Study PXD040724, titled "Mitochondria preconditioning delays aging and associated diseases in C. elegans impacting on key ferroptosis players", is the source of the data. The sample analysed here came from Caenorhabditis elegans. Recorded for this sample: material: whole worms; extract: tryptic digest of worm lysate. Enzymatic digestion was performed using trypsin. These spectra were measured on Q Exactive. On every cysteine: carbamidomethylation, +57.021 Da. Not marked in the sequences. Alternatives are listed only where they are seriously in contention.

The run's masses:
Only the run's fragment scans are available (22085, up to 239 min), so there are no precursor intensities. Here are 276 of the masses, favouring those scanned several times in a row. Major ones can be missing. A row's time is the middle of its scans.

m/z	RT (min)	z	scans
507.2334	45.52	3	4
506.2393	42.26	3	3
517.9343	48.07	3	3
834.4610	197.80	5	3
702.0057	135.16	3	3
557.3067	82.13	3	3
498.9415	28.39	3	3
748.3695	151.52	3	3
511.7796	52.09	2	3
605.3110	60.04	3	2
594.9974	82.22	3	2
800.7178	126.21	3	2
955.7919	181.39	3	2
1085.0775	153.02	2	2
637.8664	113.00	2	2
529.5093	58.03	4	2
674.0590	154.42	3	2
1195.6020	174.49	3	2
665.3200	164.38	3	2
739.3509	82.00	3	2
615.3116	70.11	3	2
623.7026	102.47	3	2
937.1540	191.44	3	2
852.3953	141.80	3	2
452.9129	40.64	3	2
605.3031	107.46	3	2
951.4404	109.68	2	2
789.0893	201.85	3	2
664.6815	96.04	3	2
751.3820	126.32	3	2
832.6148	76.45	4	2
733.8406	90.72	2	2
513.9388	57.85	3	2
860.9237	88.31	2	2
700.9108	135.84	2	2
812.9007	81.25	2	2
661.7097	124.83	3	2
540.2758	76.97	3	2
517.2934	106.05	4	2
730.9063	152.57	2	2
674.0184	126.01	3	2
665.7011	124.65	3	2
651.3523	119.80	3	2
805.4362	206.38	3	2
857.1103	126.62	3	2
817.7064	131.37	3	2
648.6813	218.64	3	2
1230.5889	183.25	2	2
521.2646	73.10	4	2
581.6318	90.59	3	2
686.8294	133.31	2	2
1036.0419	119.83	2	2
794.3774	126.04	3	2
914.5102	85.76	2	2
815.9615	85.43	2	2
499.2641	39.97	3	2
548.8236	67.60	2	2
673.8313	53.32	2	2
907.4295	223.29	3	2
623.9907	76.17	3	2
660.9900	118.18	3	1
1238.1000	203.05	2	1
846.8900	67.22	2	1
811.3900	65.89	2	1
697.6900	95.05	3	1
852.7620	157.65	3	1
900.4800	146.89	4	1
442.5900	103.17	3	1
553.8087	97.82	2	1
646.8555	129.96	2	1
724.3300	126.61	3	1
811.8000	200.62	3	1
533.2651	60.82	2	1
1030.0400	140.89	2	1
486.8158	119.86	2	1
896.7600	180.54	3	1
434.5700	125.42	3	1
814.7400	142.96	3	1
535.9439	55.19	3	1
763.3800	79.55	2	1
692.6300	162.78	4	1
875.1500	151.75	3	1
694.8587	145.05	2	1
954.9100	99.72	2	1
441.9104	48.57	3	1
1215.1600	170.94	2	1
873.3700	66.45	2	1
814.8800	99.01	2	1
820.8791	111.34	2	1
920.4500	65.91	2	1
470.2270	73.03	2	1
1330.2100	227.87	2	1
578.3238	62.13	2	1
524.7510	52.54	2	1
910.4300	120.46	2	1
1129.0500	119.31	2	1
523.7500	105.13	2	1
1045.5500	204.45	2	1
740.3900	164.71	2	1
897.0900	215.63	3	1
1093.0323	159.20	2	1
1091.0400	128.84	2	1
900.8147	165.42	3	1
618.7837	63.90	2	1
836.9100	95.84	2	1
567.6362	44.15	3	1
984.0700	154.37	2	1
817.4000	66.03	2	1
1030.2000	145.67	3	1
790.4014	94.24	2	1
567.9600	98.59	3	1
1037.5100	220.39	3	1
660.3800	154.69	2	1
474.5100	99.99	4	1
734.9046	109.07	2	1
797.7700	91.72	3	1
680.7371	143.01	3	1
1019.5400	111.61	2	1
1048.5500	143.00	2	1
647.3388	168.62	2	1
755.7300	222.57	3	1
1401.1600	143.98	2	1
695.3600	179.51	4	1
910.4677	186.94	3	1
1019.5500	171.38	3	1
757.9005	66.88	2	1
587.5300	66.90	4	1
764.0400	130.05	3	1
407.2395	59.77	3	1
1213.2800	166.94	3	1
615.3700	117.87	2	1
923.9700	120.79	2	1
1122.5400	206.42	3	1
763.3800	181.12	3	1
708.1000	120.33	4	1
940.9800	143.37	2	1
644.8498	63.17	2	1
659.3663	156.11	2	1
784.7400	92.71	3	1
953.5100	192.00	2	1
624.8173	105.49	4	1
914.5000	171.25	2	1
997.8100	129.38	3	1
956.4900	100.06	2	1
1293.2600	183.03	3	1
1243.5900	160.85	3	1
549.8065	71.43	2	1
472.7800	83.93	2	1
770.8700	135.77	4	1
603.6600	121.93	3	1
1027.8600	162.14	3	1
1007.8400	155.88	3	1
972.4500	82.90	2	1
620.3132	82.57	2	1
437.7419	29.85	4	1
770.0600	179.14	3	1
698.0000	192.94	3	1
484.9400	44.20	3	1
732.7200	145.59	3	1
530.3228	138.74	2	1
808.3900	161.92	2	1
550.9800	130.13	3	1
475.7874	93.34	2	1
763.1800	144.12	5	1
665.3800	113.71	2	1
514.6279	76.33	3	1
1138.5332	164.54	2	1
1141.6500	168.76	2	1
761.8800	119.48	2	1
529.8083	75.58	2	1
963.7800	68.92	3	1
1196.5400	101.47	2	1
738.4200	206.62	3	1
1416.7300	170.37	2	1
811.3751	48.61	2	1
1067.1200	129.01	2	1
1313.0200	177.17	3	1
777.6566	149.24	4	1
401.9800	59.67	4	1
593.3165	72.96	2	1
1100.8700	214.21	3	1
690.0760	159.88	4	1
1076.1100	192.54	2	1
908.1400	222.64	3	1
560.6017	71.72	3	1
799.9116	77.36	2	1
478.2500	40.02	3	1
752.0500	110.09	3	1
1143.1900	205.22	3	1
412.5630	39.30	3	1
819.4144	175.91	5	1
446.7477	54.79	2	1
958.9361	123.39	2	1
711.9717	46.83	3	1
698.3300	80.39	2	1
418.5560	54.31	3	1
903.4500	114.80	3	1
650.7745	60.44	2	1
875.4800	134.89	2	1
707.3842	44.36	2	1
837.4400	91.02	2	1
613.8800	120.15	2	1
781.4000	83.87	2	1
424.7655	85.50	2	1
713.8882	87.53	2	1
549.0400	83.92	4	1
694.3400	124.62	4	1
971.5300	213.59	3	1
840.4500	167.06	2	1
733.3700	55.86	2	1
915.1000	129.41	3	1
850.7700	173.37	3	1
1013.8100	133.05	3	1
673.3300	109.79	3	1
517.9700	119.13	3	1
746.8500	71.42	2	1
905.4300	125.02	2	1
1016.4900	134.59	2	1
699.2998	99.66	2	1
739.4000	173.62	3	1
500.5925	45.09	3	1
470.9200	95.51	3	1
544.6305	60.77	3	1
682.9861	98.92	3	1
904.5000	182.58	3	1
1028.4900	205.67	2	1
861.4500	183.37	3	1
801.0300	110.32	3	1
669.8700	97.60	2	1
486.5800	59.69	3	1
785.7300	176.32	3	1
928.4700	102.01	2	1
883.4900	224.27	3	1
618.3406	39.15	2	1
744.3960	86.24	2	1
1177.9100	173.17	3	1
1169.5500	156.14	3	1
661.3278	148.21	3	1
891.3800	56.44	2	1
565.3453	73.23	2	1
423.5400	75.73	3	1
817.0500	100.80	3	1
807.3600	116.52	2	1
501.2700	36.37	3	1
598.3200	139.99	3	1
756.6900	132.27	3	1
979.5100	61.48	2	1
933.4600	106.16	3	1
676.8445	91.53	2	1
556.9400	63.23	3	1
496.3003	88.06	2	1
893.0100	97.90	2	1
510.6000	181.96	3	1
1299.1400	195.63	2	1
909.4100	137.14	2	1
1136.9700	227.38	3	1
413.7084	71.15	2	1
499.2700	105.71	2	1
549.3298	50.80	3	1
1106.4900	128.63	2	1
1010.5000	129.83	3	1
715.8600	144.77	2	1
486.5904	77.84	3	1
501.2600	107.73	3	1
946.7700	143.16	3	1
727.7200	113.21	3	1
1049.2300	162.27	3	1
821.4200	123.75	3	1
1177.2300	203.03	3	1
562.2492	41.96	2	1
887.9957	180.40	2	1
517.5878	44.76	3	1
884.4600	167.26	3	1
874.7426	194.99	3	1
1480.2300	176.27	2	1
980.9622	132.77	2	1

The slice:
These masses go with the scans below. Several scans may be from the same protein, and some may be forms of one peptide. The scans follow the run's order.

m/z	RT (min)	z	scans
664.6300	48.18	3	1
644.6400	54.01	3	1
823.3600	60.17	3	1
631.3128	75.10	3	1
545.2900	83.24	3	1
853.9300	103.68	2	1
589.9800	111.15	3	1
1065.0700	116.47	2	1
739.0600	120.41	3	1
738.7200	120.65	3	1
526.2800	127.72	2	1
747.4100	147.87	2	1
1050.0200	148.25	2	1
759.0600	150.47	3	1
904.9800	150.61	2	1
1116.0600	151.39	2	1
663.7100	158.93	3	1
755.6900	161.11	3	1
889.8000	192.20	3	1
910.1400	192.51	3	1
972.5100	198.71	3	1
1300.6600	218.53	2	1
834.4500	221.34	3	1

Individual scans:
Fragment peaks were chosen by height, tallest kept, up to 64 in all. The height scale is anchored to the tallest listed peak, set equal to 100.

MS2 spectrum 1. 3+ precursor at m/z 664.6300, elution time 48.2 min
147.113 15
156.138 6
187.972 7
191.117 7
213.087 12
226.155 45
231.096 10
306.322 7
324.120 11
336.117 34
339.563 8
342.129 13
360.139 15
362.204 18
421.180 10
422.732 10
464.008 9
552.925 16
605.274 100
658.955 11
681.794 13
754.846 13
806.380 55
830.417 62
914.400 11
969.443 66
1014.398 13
Peptide call: YGDFKENCFPKPSGGCK as its M+1 isotope
P(correct): 0.99
Competing matches: none
Fragment ions: 147.113 [y1], 421.180 [y4], 605.274 [y6], 830.417 [y8], 754.846 [y13++], 914.400 [y16++], 336.117 [b3], 1014.398 [b8], 681.794 [y12-H2O++], 226.155 [PK internal]

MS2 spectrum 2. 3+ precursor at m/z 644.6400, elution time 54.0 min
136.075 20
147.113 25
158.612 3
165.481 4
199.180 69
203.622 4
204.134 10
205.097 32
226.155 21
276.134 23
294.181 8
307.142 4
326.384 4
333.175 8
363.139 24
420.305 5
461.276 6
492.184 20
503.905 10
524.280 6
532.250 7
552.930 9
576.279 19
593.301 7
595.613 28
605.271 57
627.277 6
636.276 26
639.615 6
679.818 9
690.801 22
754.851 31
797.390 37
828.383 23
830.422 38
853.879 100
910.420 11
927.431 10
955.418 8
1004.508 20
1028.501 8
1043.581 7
Peptide call: FGAFKENCFPKPSGGCK as its M+1 isotope
P(correct): 0.99
Competing matches: none
Fragment ions: 147.113 [y1], 307.142 [y2], 605.271 [y6], 830.422 [y8], 690.801 [y12++], 754.851 [y13++], 828.383 [y14++], 205.097 [b2], 276.134 [b3], 524.280 [PKPSGG internal]

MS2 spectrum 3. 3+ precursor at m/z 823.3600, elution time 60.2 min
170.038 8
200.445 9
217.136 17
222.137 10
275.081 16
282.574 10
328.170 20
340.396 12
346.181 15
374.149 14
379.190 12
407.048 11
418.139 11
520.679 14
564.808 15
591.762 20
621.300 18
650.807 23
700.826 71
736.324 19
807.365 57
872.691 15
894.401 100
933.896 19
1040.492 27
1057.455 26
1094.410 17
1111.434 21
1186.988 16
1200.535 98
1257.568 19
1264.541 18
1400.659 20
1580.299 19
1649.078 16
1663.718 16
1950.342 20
Peptide call: CNVDLGHGEEVAEYSADADCKK as its M+1 isotope
P(correct): 0.90
Competing matches: none
Fragment ions: 621.300 [y5], 736.324 [y6], 807.365 [y7], 894.401 [y8], 1057.455 [y9], 275.081 [b2], 374.149 [b3], 1111.434 [b10], 1094.410 [b10-NH3], 1264.541 [b12-NH3]

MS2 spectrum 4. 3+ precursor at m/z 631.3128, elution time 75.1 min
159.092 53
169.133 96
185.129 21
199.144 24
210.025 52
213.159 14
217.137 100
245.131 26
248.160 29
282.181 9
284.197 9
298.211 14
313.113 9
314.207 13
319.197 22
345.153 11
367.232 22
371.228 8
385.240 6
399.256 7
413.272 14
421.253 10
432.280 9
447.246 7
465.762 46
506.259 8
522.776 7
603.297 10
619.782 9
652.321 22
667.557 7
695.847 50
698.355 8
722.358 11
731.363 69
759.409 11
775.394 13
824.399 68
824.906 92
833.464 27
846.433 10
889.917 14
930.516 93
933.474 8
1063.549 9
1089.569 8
Peptide call: IMWASVDADKNNDIATK
P(correct): 0.99
Competing matches: none
Fragment ions: 248.160 [y2], 319.197 [y3], 432.280 [y4], 775.394 [y7], 1089.569 [y10], 652.321 [y12++], 695.847 [y13++], 731.363 [y14++], 824.399 [y15++], 889.917 [y16++], 245.131 [b2], 722.358 [y14-H2O++], 217.137 [a2], 185.129 [IA internal], 345.153 [WAS internal], 159.092 [immonium W], 824.906 [y15++ isotope]

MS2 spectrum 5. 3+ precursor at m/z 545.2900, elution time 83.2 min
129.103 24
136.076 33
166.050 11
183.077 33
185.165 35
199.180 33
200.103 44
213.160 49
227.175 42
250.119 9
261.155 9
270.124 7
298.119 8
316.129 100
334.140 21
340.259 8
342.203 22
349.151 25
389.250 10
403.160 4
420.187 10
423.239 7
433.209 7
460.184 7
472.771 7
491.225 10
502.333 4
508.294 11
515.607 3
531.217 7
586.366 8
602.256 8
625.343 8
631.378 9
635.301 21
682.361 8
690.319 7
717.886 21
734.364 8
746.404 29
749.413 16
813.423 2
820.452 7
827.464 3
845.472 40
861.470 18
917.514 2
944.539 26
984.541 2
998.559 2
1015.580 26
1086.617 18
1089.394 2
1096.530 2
Peptide call: AQANYAAVVDELKNK
P(correct): 0.99
Competing matches: none
Fragment ions: 261.155 [y2], 389.250 [y3], 502.333 [y4], 631.378 [y5], 746.404 [y6], 845.472 [y7], 423.239 [y7++], 944.539 [y8], 472.771 [y8++], 1015.580 [y9], 508.294 [y9++], 1086.617 [y10], 625.343 [y11++], 682.361 [y12++], 717.886 [y13++], 200.103 [b2], 690.319 [b7], 129.103 [y1-H2O], 827.464 [y7-H2O], 998.559 [y9-NH3], 183.077 [b2-NH3], 531.217 [b5-NH3], 602.256 [b6-NH3], 349.151 [ANY internal], 420.187 [ANYA internal], 136.076 [immonium Y]

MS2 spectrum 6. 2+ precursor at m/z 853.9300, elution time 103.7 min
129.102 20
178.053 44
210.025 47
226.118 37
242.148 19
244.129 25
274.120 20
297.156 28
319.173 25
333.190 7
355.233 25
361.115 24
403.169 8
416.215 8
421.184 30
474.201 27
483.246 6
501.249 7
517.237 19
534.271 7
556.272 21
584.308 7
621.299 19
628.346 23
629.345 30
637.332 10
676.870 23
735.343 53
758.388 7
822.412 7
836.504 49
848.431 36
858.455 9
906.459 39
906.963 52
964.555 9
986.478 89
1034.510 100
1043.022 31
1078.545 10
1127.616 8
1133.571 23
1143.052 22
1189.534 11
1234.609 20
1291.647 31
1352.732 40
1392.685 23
Peptide call: AATATGTVWLNSLCNK
P(correct): 0.99
Competing matches: none
Fragment ions: 421.184 [y3], 534.271 [y4], 621.299 [y5], 735.343 [y6], 848.431 [y7], 1034.510 [y8], 1133.571 [y9], 1234.609 [y10], 1291.647 [y11], 1392.685 [y12], 244.129 [b3], 416.215 [b5], 129.102 [y1-H2O], 517.237 [y4-NH3], 637.332 [y11-H2O++], 226.118 [b3-H2O], 297.156 [b4-H2O], 556.272 [b7-H2O]

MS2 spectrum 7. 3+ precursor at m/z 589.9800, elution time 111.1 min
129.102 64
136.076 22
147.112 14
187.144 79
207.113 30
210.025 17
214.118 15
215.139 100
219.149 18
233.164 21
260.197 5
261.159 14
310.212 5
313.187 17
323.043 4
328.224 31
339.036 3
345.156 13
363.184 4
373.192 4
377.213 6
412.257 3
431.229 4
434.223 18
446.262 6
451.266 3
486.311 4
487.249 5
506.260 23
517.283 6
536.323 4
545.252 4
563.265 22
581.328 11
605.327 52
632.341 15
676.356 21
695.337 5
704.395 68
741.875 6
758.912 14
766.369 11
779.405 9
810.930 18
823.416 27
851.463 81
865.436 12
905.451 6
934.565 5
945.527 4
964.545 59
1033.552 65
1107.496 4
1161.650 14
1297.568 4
Peptide call: FSQMLKPIFLEASEK
P(correct): 0.99
Competing matches: none
Fragment ions: 147.112 [y1], 363.184 [y3], 434.223 [y4], 563.265 [y5], 676.356 [y6], 823.416 [y7], 1033.552 [y9], 517.283 [y9++], 1161.650 [y10], 581.328 [y10++], 810.930 [y14++], 945.527 [b8], 129.102 [y1-H2O], 545.252 [y5-H2O], 758.912 [y13-NH3++], 345.156 [b3-H2O], 207.113 [a2], 373.192 [QML internal]
Looks chimeric with: TLLFVVETTR (2+, m/z 589.84): 215.139 [b2], 328.224 [b3], 377.213 [y3], 605.327 [y5], 704.395 [y6], 851.463 [y7], 964.545 [y8]

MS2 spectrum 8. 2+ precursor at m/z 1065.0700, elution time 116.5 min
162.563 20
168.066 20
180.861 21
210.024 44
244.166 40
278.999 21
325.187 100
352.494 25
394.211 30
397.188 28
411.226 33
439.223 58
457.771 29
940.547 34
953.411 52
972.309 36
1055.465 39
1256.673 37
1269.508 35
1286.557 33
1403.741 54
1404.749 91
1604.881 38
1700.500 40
Peptide call: NPLNSTVFAASSPAATVASVPK
P(correct): 0.90
Competing matches: none
Fragment ions: 244.166 [y2], 940.547 [y10], 1256.673 [y14], 1403.741 [y15], 325.187 [b3], 439.223 [b4], 1404.749 [y15 isotope]

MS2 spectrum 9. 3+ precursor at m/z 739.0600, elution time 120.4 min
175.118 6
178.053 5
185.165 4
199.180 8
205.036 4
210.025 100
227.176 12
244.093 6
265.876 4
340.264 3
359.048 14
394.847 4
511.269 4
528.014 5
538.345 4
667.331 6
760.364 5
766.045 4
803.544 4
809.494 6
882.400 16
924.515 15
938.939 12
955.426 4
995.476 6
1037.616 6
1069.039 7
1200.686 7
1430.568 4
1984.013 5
Peptide call: GKEIENSQQYLDSLAHLIR as its M+1 isotope
P(correct): 0.85
Competing matches: none
Fragment ions: 175.118 [y1], 538.345 [y4], 809.494 [y7], 924.515 [y8], 1037.616 [y9], 1200.686 [y10]

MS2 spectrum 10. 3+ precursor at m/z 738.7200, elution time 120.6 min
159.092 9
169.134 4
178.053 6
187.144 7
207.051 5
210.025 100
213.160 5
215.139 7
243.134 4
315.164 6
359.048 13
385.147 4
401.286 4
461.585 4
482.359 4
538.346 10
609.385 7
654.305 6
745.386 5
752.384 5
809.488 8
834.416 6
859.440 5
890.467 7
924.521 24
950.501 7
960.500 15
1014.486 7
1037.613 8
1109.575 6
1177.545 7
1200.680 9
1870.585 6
Peptide call: GKEIENSQQYLDSLAHLIR
P(correct): 0.90
Competing matches: none
Fragment ions: 401.286 [y3], 538.346 [y4], 609.385 [y5], 809.488 [y7], 924.521 [y8], 1037.613 [y9], 1200.680 [y10], 950.501 [y16++], 315.164 [b3], 1014.486 [b9], 1177.545 [b10], 654.305 [b6-NH3]

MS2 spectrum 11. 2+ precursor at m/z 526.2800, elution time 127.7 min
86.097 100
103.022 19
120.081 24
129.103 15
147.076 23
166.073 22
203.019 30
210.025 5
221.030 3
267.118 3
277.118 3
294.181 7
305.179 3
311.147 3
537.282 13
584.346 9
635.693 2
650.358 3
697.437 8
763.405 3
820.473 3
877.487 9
Peptide call: SSGGLLGWFK
P(correct): 0.99
Competing matches: none
Fragment ions: 294.181 [y2], 537.282 [y4], 650.358 [y5], 820.473 [y7], 877.487 [y8], 129.103 [y1-H2O], 147.076 [a2], 86.097 [immonium L/I], 120.081 [immonium F]

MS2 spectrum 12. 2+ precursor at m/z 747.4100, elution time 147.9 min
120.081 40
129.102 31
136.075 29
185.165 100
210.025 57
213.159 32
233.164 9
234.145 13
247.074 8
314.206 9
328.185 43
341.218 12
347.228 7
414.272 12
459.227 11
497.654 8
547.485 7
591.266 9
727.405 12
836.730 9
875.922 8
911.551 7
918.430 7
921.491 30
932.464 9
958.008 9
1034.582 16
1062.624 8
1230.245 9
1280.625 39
Peptide call: IVDMIENAFLLSK as its M+1 isotope
P(correct): 0.99
Competing matches: none
Fragment ions: 234.145 [y2], 347.228 [y3], 921.491 [y8], 1034.582 [y9], 213.159 [b2], 328.185 [b3], 459.227 [b4], 129.102 [y1-H2O], 185.165 [a2], 247.074 [DM internal], 314.206 [LLS internal], 120.081 [immonium F]

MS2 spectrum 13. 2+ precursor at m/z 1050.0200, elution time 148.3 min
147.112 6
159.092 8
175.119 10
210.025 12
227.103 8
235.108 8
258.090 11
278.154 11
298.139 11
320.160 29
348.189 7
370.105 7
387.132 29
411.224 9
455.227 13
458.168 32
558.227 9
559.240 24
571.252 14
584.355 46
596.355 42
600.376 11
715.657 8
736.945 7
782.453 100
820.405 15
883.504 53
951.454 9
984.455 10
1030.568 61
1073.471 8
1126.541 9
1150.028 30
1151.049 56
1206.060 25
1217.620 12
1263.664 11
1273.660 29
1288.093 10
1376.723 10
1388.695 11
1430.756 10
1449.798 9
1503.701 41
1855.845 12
Peptide call: VGYYIDDGWFTPTPALQR
P(correct): 0.99
Competing matches: none
Fragment ions: 175.119 [y1], 584.355 [y5], 782.453 [y7], 883.504 [y8], 1030.568 [y9], 1273.660 [y11], 1388.695 [y12], 1503.701 [y13], 320.160 [b3], 159.092 [immonium W]

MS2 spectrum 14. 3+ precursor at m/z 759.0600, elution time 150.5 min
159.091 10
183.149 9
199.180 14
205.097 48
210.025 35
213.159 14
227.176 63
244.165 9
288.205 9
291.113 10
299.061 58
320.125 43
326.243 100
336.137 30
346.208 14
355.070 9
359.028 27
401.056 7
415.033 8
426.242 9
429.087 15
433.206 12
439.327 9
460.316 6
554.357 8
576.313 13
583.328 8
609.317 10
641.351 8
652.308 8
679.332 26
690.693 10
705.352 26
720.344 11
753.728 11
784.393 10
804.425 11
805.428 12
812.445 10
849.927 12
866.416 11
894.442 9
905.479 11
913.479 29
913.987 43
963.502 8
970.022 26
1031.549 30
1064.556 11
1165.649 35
Peptide call: FGMLSDVKDLHNLVEMVAQK as its M+1 isotope
P(correct): 0.99
Competing matches: none
Fragment ions: 346.208 [y3], 576.313 [y5], 705.352 [y6], 804.425 [y7], 1031.549 [y9], 641.351 [y11++], 812.445 [y14++], 913.479 [y16++], 970.022 [y17++], 690.693 [y18+++], 205.097 [b2], 336.137 [b3], 679.332 [b12++], 849.927 [b15++], 805.428 [y7 isotope], 913.987 [y16++ isotope]

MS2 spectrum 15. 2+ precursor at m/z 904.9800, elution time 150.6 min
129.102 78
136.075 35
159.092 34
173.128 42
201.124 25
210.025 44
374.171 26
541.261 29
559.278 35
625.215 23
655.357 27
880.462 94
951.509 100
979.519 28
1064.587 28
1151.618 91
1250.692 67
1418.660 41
Peptide call: SGDSIVVSIAPAGSVFFR
P(correct): 0.90
Competing matches: none
Fragment ions: 655.357 [y5], 880.462 [y8], 951.509 [y9], 1064.587 [y10], 1151.618 [y11], 1250.692 [y12], 559.278 [b6], 541.261 [b6-H2O], 173.128 [SI-CO internal], 201.124 [SI internal]

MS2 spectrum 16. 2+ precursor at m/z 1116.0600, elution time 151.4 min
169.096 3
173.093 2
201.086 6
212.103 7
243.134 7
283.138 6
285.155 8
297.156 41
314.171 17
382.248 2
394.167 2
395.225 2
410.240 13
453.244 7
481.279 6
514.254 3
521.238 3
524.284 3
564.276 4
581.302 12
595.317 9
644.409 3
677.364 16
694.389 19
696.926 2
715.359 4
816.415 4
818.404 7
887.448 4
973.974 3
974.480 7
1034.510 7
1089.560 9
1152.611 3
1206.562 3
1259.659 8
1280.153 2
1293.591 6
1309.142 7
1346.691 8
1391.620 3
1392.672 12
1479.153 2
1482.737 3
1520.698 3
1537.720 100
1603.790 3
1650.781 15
Peptide call: AVNPAQIPFSGDFATYEYLK
P(correct): 0.99
Competing matches: none
Fragment ions: 715.359 [y5], 816.415 [y6], 887.448 [y7], 1034.510 [y8], 1206.562 [y10], 1293.591 [y11], 1537.720 [y13], 1650.781 [y14], 973.974 [y17++], 285.155 [b3], 453.244 [b5], 581.302 [b6], 694.389 [b7], 1520.698 [y13-NH3], 564.276 [b6-NH3], 677.364 [b7-NH3], 169.096 [PA internal], 173.093 [AT internal], 212.103 [NP internal], 283.138 [NPA internal], 297.156 [PAQ internal], 410.240 [PAQI internal]

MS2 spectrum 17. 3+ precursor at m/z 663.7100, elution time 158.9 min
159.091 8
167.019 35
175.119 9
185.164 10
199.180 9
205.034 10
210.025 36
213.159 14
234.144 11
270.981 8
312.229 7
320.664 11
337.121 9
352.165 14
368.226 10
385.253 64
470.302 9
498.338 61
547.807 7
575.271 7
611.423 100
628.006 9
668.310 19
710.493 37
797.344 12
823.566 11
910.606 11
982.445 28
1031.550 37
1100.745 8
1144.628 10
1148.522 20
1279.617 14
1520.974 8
Peptide call: FSELKDDFPSLVLLPIR
P(correct): 0.99
Competing matches: none
Fragment ions: 175.119 [y1], 385.253 [y3], 498.338 [y4], 611.423 [y5], 710.493 [y6], 823.566 [y7], 910.606 [y8], 982.445 [b8], 1279.617 [b11], 368.226 [y3-NH3], 352.165 [b6-NH3++], 1148.522 [b10-H2O], 185.164 [LV-CO internal], 213.159 [LV internal]

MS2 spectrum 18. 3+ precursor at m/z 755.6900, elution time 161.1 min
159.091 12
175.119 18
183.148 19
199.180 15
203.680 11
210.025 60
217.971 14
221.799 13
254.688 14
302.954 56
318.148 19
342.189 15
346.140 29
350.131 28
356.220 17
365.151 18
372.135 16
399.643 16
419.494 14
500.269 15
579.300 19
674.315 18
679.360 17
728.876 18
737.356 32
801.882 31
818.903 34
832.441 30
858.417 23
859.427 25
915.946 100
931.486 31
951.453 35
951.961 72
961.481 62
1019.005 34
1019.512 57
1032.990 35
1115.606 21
Peptide call: EAYADIEAYREEFVGLMMK
P(correct): 0.90
Competing matches: none
Fragment ions: 579.300 [y5], 737.356 [y12++], 801.882 [y13++], 858.417 [y14++], 915.946 [y15++], 951.453 [y16++], 1032.990 [y17++], 346.140 [b3-H2O], 350.131 [YAD internal], 951.961 [y16++ isotope]

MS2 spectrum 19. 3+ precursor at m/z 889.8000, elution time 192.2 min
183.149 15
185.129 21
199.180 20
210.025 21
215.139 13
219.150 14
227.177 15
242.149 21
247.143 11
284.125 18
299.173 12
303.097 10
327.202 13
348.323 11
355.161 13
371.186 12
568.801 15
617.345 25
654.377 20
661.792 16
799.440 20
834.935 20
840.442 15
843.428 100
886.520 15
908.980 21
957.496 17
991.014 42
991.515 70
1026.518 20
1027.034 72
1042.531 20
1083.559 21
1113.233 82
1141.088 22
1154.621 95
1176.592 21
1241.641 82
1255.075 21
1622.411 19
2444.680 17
Peptide call: QLPIMGSLVNWWSPLTPESQNIR as its M+1 isotope
P(correct): 0.85
Competing matches: none
Fragment ions: 617.345 [y5], 843.428 [y7], 1154.621 [y10], 1241.641 [y11], 1042.531 [y18++], 242.149 [b2], 568.801 [y10-H2O++], 327.202 [LVN internal]

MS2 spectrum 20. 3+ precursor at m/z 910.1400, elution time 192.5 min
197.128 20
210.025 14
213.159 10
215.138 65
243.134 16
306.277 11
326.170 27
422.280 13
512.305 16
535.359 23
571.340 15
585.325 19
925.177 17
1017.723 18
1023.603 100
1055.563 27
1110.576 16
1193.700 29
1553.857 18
Peptide call: EITFQNAEELTEEGLPFMILFKK as its M+1 isotope
P(correct): 0.55
Competing matches: none
Fragment ions: 535.359 [y4], 1023.603 [y8], 512.305 [y8++], 1193.700 [y10], 243.134 [b2], 326.170 [b3-H2O], 215.138 [a2]

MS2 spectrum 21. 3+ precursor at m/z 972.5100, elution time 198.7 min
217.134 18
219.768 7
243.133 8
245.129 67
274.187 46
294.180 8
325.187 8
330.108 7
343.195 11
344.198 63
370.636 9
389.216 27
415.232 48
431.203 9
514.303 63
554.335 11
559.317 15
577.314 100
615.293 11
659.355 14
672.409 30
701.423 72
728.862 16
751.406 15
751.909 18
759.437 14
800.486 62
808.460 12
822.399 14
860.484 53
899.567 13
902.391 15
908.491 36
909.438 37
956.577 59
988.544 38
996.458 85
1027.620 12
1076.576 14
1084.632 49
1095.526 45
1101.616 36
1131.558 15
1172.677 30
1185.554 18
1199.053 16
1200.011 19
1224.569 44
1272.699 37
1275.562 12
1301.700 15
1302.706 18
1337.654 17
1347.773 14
Peptide call: VVSGVSYTCLYNLLDFGAGVVPVTAVSK
P(correct): 0.90
Competing matches: none
Fragment ions: 701.423 [y7], 800.486 [y8], 899.567 [y9], 956.577 [y10], 1027.620 [y11], 514.303 [y11++], 1084.632 [y12], 343.195 [b4], 325.187 [b4-H2O]

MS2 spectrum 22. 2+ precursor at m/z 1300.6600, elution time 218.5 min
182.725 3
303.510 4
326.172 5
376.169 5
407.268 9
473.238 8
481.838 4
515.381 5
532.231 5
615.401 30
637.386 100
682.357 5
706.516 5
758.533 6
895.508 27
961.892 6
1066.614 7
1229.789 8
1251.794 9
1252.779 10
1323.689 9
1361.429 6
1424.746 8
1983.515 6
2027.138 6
Peptide call: EITFQNAEELTEEGLPFMILFK as its M+1 isotope
P(correct): 0.55
Competing matches: none
Fragment ions: 407.268 [y3], 895.508 [y7], 1323.689 [y11], 1424.746 [y12], 326.172 [b3-H2O], 473.238 [b4-H2O], 376.169 [PFM internal]

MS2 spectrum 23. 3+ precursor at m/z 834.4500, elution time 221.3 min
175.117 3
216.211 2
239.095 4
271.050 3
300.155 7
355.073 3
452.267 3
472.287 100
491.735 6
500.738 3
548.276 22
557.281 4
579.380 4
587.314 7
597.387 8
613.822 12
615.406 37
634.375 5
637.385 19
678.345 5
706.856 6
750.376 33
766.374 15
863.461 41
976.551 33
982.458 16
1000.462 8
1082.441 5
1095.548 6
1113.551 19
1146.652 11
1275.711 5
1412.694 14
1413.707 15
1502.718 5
Peptide call: HLLDDTAFSLLEGLLIYDPSLR
P(correct): 0.99
Competing matches: none
Fragment ions: 175.117 [y1], 472.287 [y4], 587.314 [y5], 750.376 [y6], 863.461 [y7], 976.551 [y8], 1146.652 [y10], 766.374 [b7], 1000.462 [b9], 500.738 [b9++], 1113.551 [b10], 557.281 [b10++], 613.822 [b11++], 678.345 [b12++], 1412.694 [b13], 706.856 [b13++], 982.458 [b9-H2O], 491.735 [b9-H2O++], 1095.548 [b10-H2O], 548.276 [b10-H2O++], 300.155 [LEG internal], 1413.707 [b13 isotope]

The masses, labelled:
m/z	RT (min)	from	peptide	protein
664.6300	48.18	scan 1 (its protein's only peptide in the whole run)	YGDFKENCFPKPSGGCK as its M+1 isotope	ccg-1 (rests on one peptide)
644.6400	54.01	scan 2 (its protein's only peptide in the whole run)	FGAFKENCFPKPSGGCK as its M+1 isotope	ccg-1 (rests on one peptide)
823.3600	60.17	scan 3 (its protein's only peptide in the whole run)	CNVDLGHGEEVAEYSADADCKK as its M+1 isotope	ccg-1 (rests on one peptide)
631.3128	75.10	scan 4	IMWASVDADKNNDIATK	erp-44.1
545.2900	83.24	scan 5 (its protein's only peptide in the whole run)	AQANYAAVVDELKNK	ccg-1 (rests on one peptide)
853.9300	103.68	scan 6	AATATGTVWLNSLCNK	npp-16
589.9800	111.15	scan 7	FSQMLKPIFLEASEK	erp-44.1
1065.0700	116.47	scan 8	NPLNSTVFAASSPAATVASVPK	npp-16
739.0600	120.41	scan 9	GKEIENSQQYLDSLAHLIR as its M+1 isotope	C14H10.3
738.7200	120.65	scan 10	GKEIENSQQYLDSLAHLIR	C14H10.3
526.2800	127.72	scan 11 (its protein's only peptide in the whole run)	SSGGLLGWFK	dnj-16 (rests on one peptide)
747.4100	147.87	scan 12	IVDMIENAFLLSK as its M+1 isotope	C14H10.3
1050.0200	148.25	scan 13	VGYYIDDGWFTPTPALQR	faah-1
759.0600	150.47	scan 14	FGMLSDVKDLHNLVEMVAQK as its M+1 isotope	C14H10.3
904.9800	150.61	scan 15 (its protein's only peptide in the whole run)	SGDSIVVSIAPAGSVFFR	gana-1 (rests on one peptide)
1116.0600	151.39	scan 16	AVNPAQIPFSGDFATYEYLK	erp-44.1
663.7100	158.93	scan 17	FSELKDDFPSLVLLPIR	C14H10.3
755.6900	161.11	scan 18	EAYADIEAYREEFVGLMMK	faah-1
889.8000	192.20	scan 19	QLPIMGSLVNWWSPLTPESQNIR as its M+1 isotope	C14H10.3
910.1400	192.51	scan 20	EITFQNAEELTEEGLPFMILFKK as its M+1 isotope (uncertain)	erp-44.1, if the peptide is right
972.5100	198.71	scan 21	VVSGVSYTCLYNLLDFGAGVVPVTAVSK	faah-1
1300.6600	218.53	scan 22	EITFQNAEELTEEGLPFMILFK as its M+1 isotope (uncertain)	erp-44.1, if the peptide is right
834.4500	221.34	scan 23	HLLDDTAFSLLEGLLIYDPSLR	cdk-1

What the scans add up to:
- Scans 1, 2, 3 and 5: 4 peptides of Conserved Cysteine/Glycine domain protein (ccg-1, Q9NA39). These scans cover residues 88-126, 147-163 and 228-242 of its 294 residues.
- Scans 4, 7 and 16: 3 peptides of Thioredoxin domain-containing protein (erp-44.1, Q304D5). These scans cover residues 66-80, 89-105 and 226-245 of its 411 residues. Scans 20 and 22 may belong here too.
- Scans 6 and 8: 2 peptides of Nuclear pore complex protein npp-16 (npp-16, Q7K6X4). These scans cover residues 108-129 and 432-447 of its 497 residues.
- Scans 9, 10, 12, 14, 17 and 19: 5 peptides of Pyridoxal-dependent decarboxylase domain-containing protein 1 (C14H10.3, B1Q254). These scans cover residues 392-404, 560-576, 640-678 and 704-726 of its 802 residues.
- Scans 13, 18 and 21: 3 peptides of Fatty acid amide hydrolase 1 (faah-1, Q17449). These scans cover residues 326-343, 443-461 and 485-512 of its 572 residues.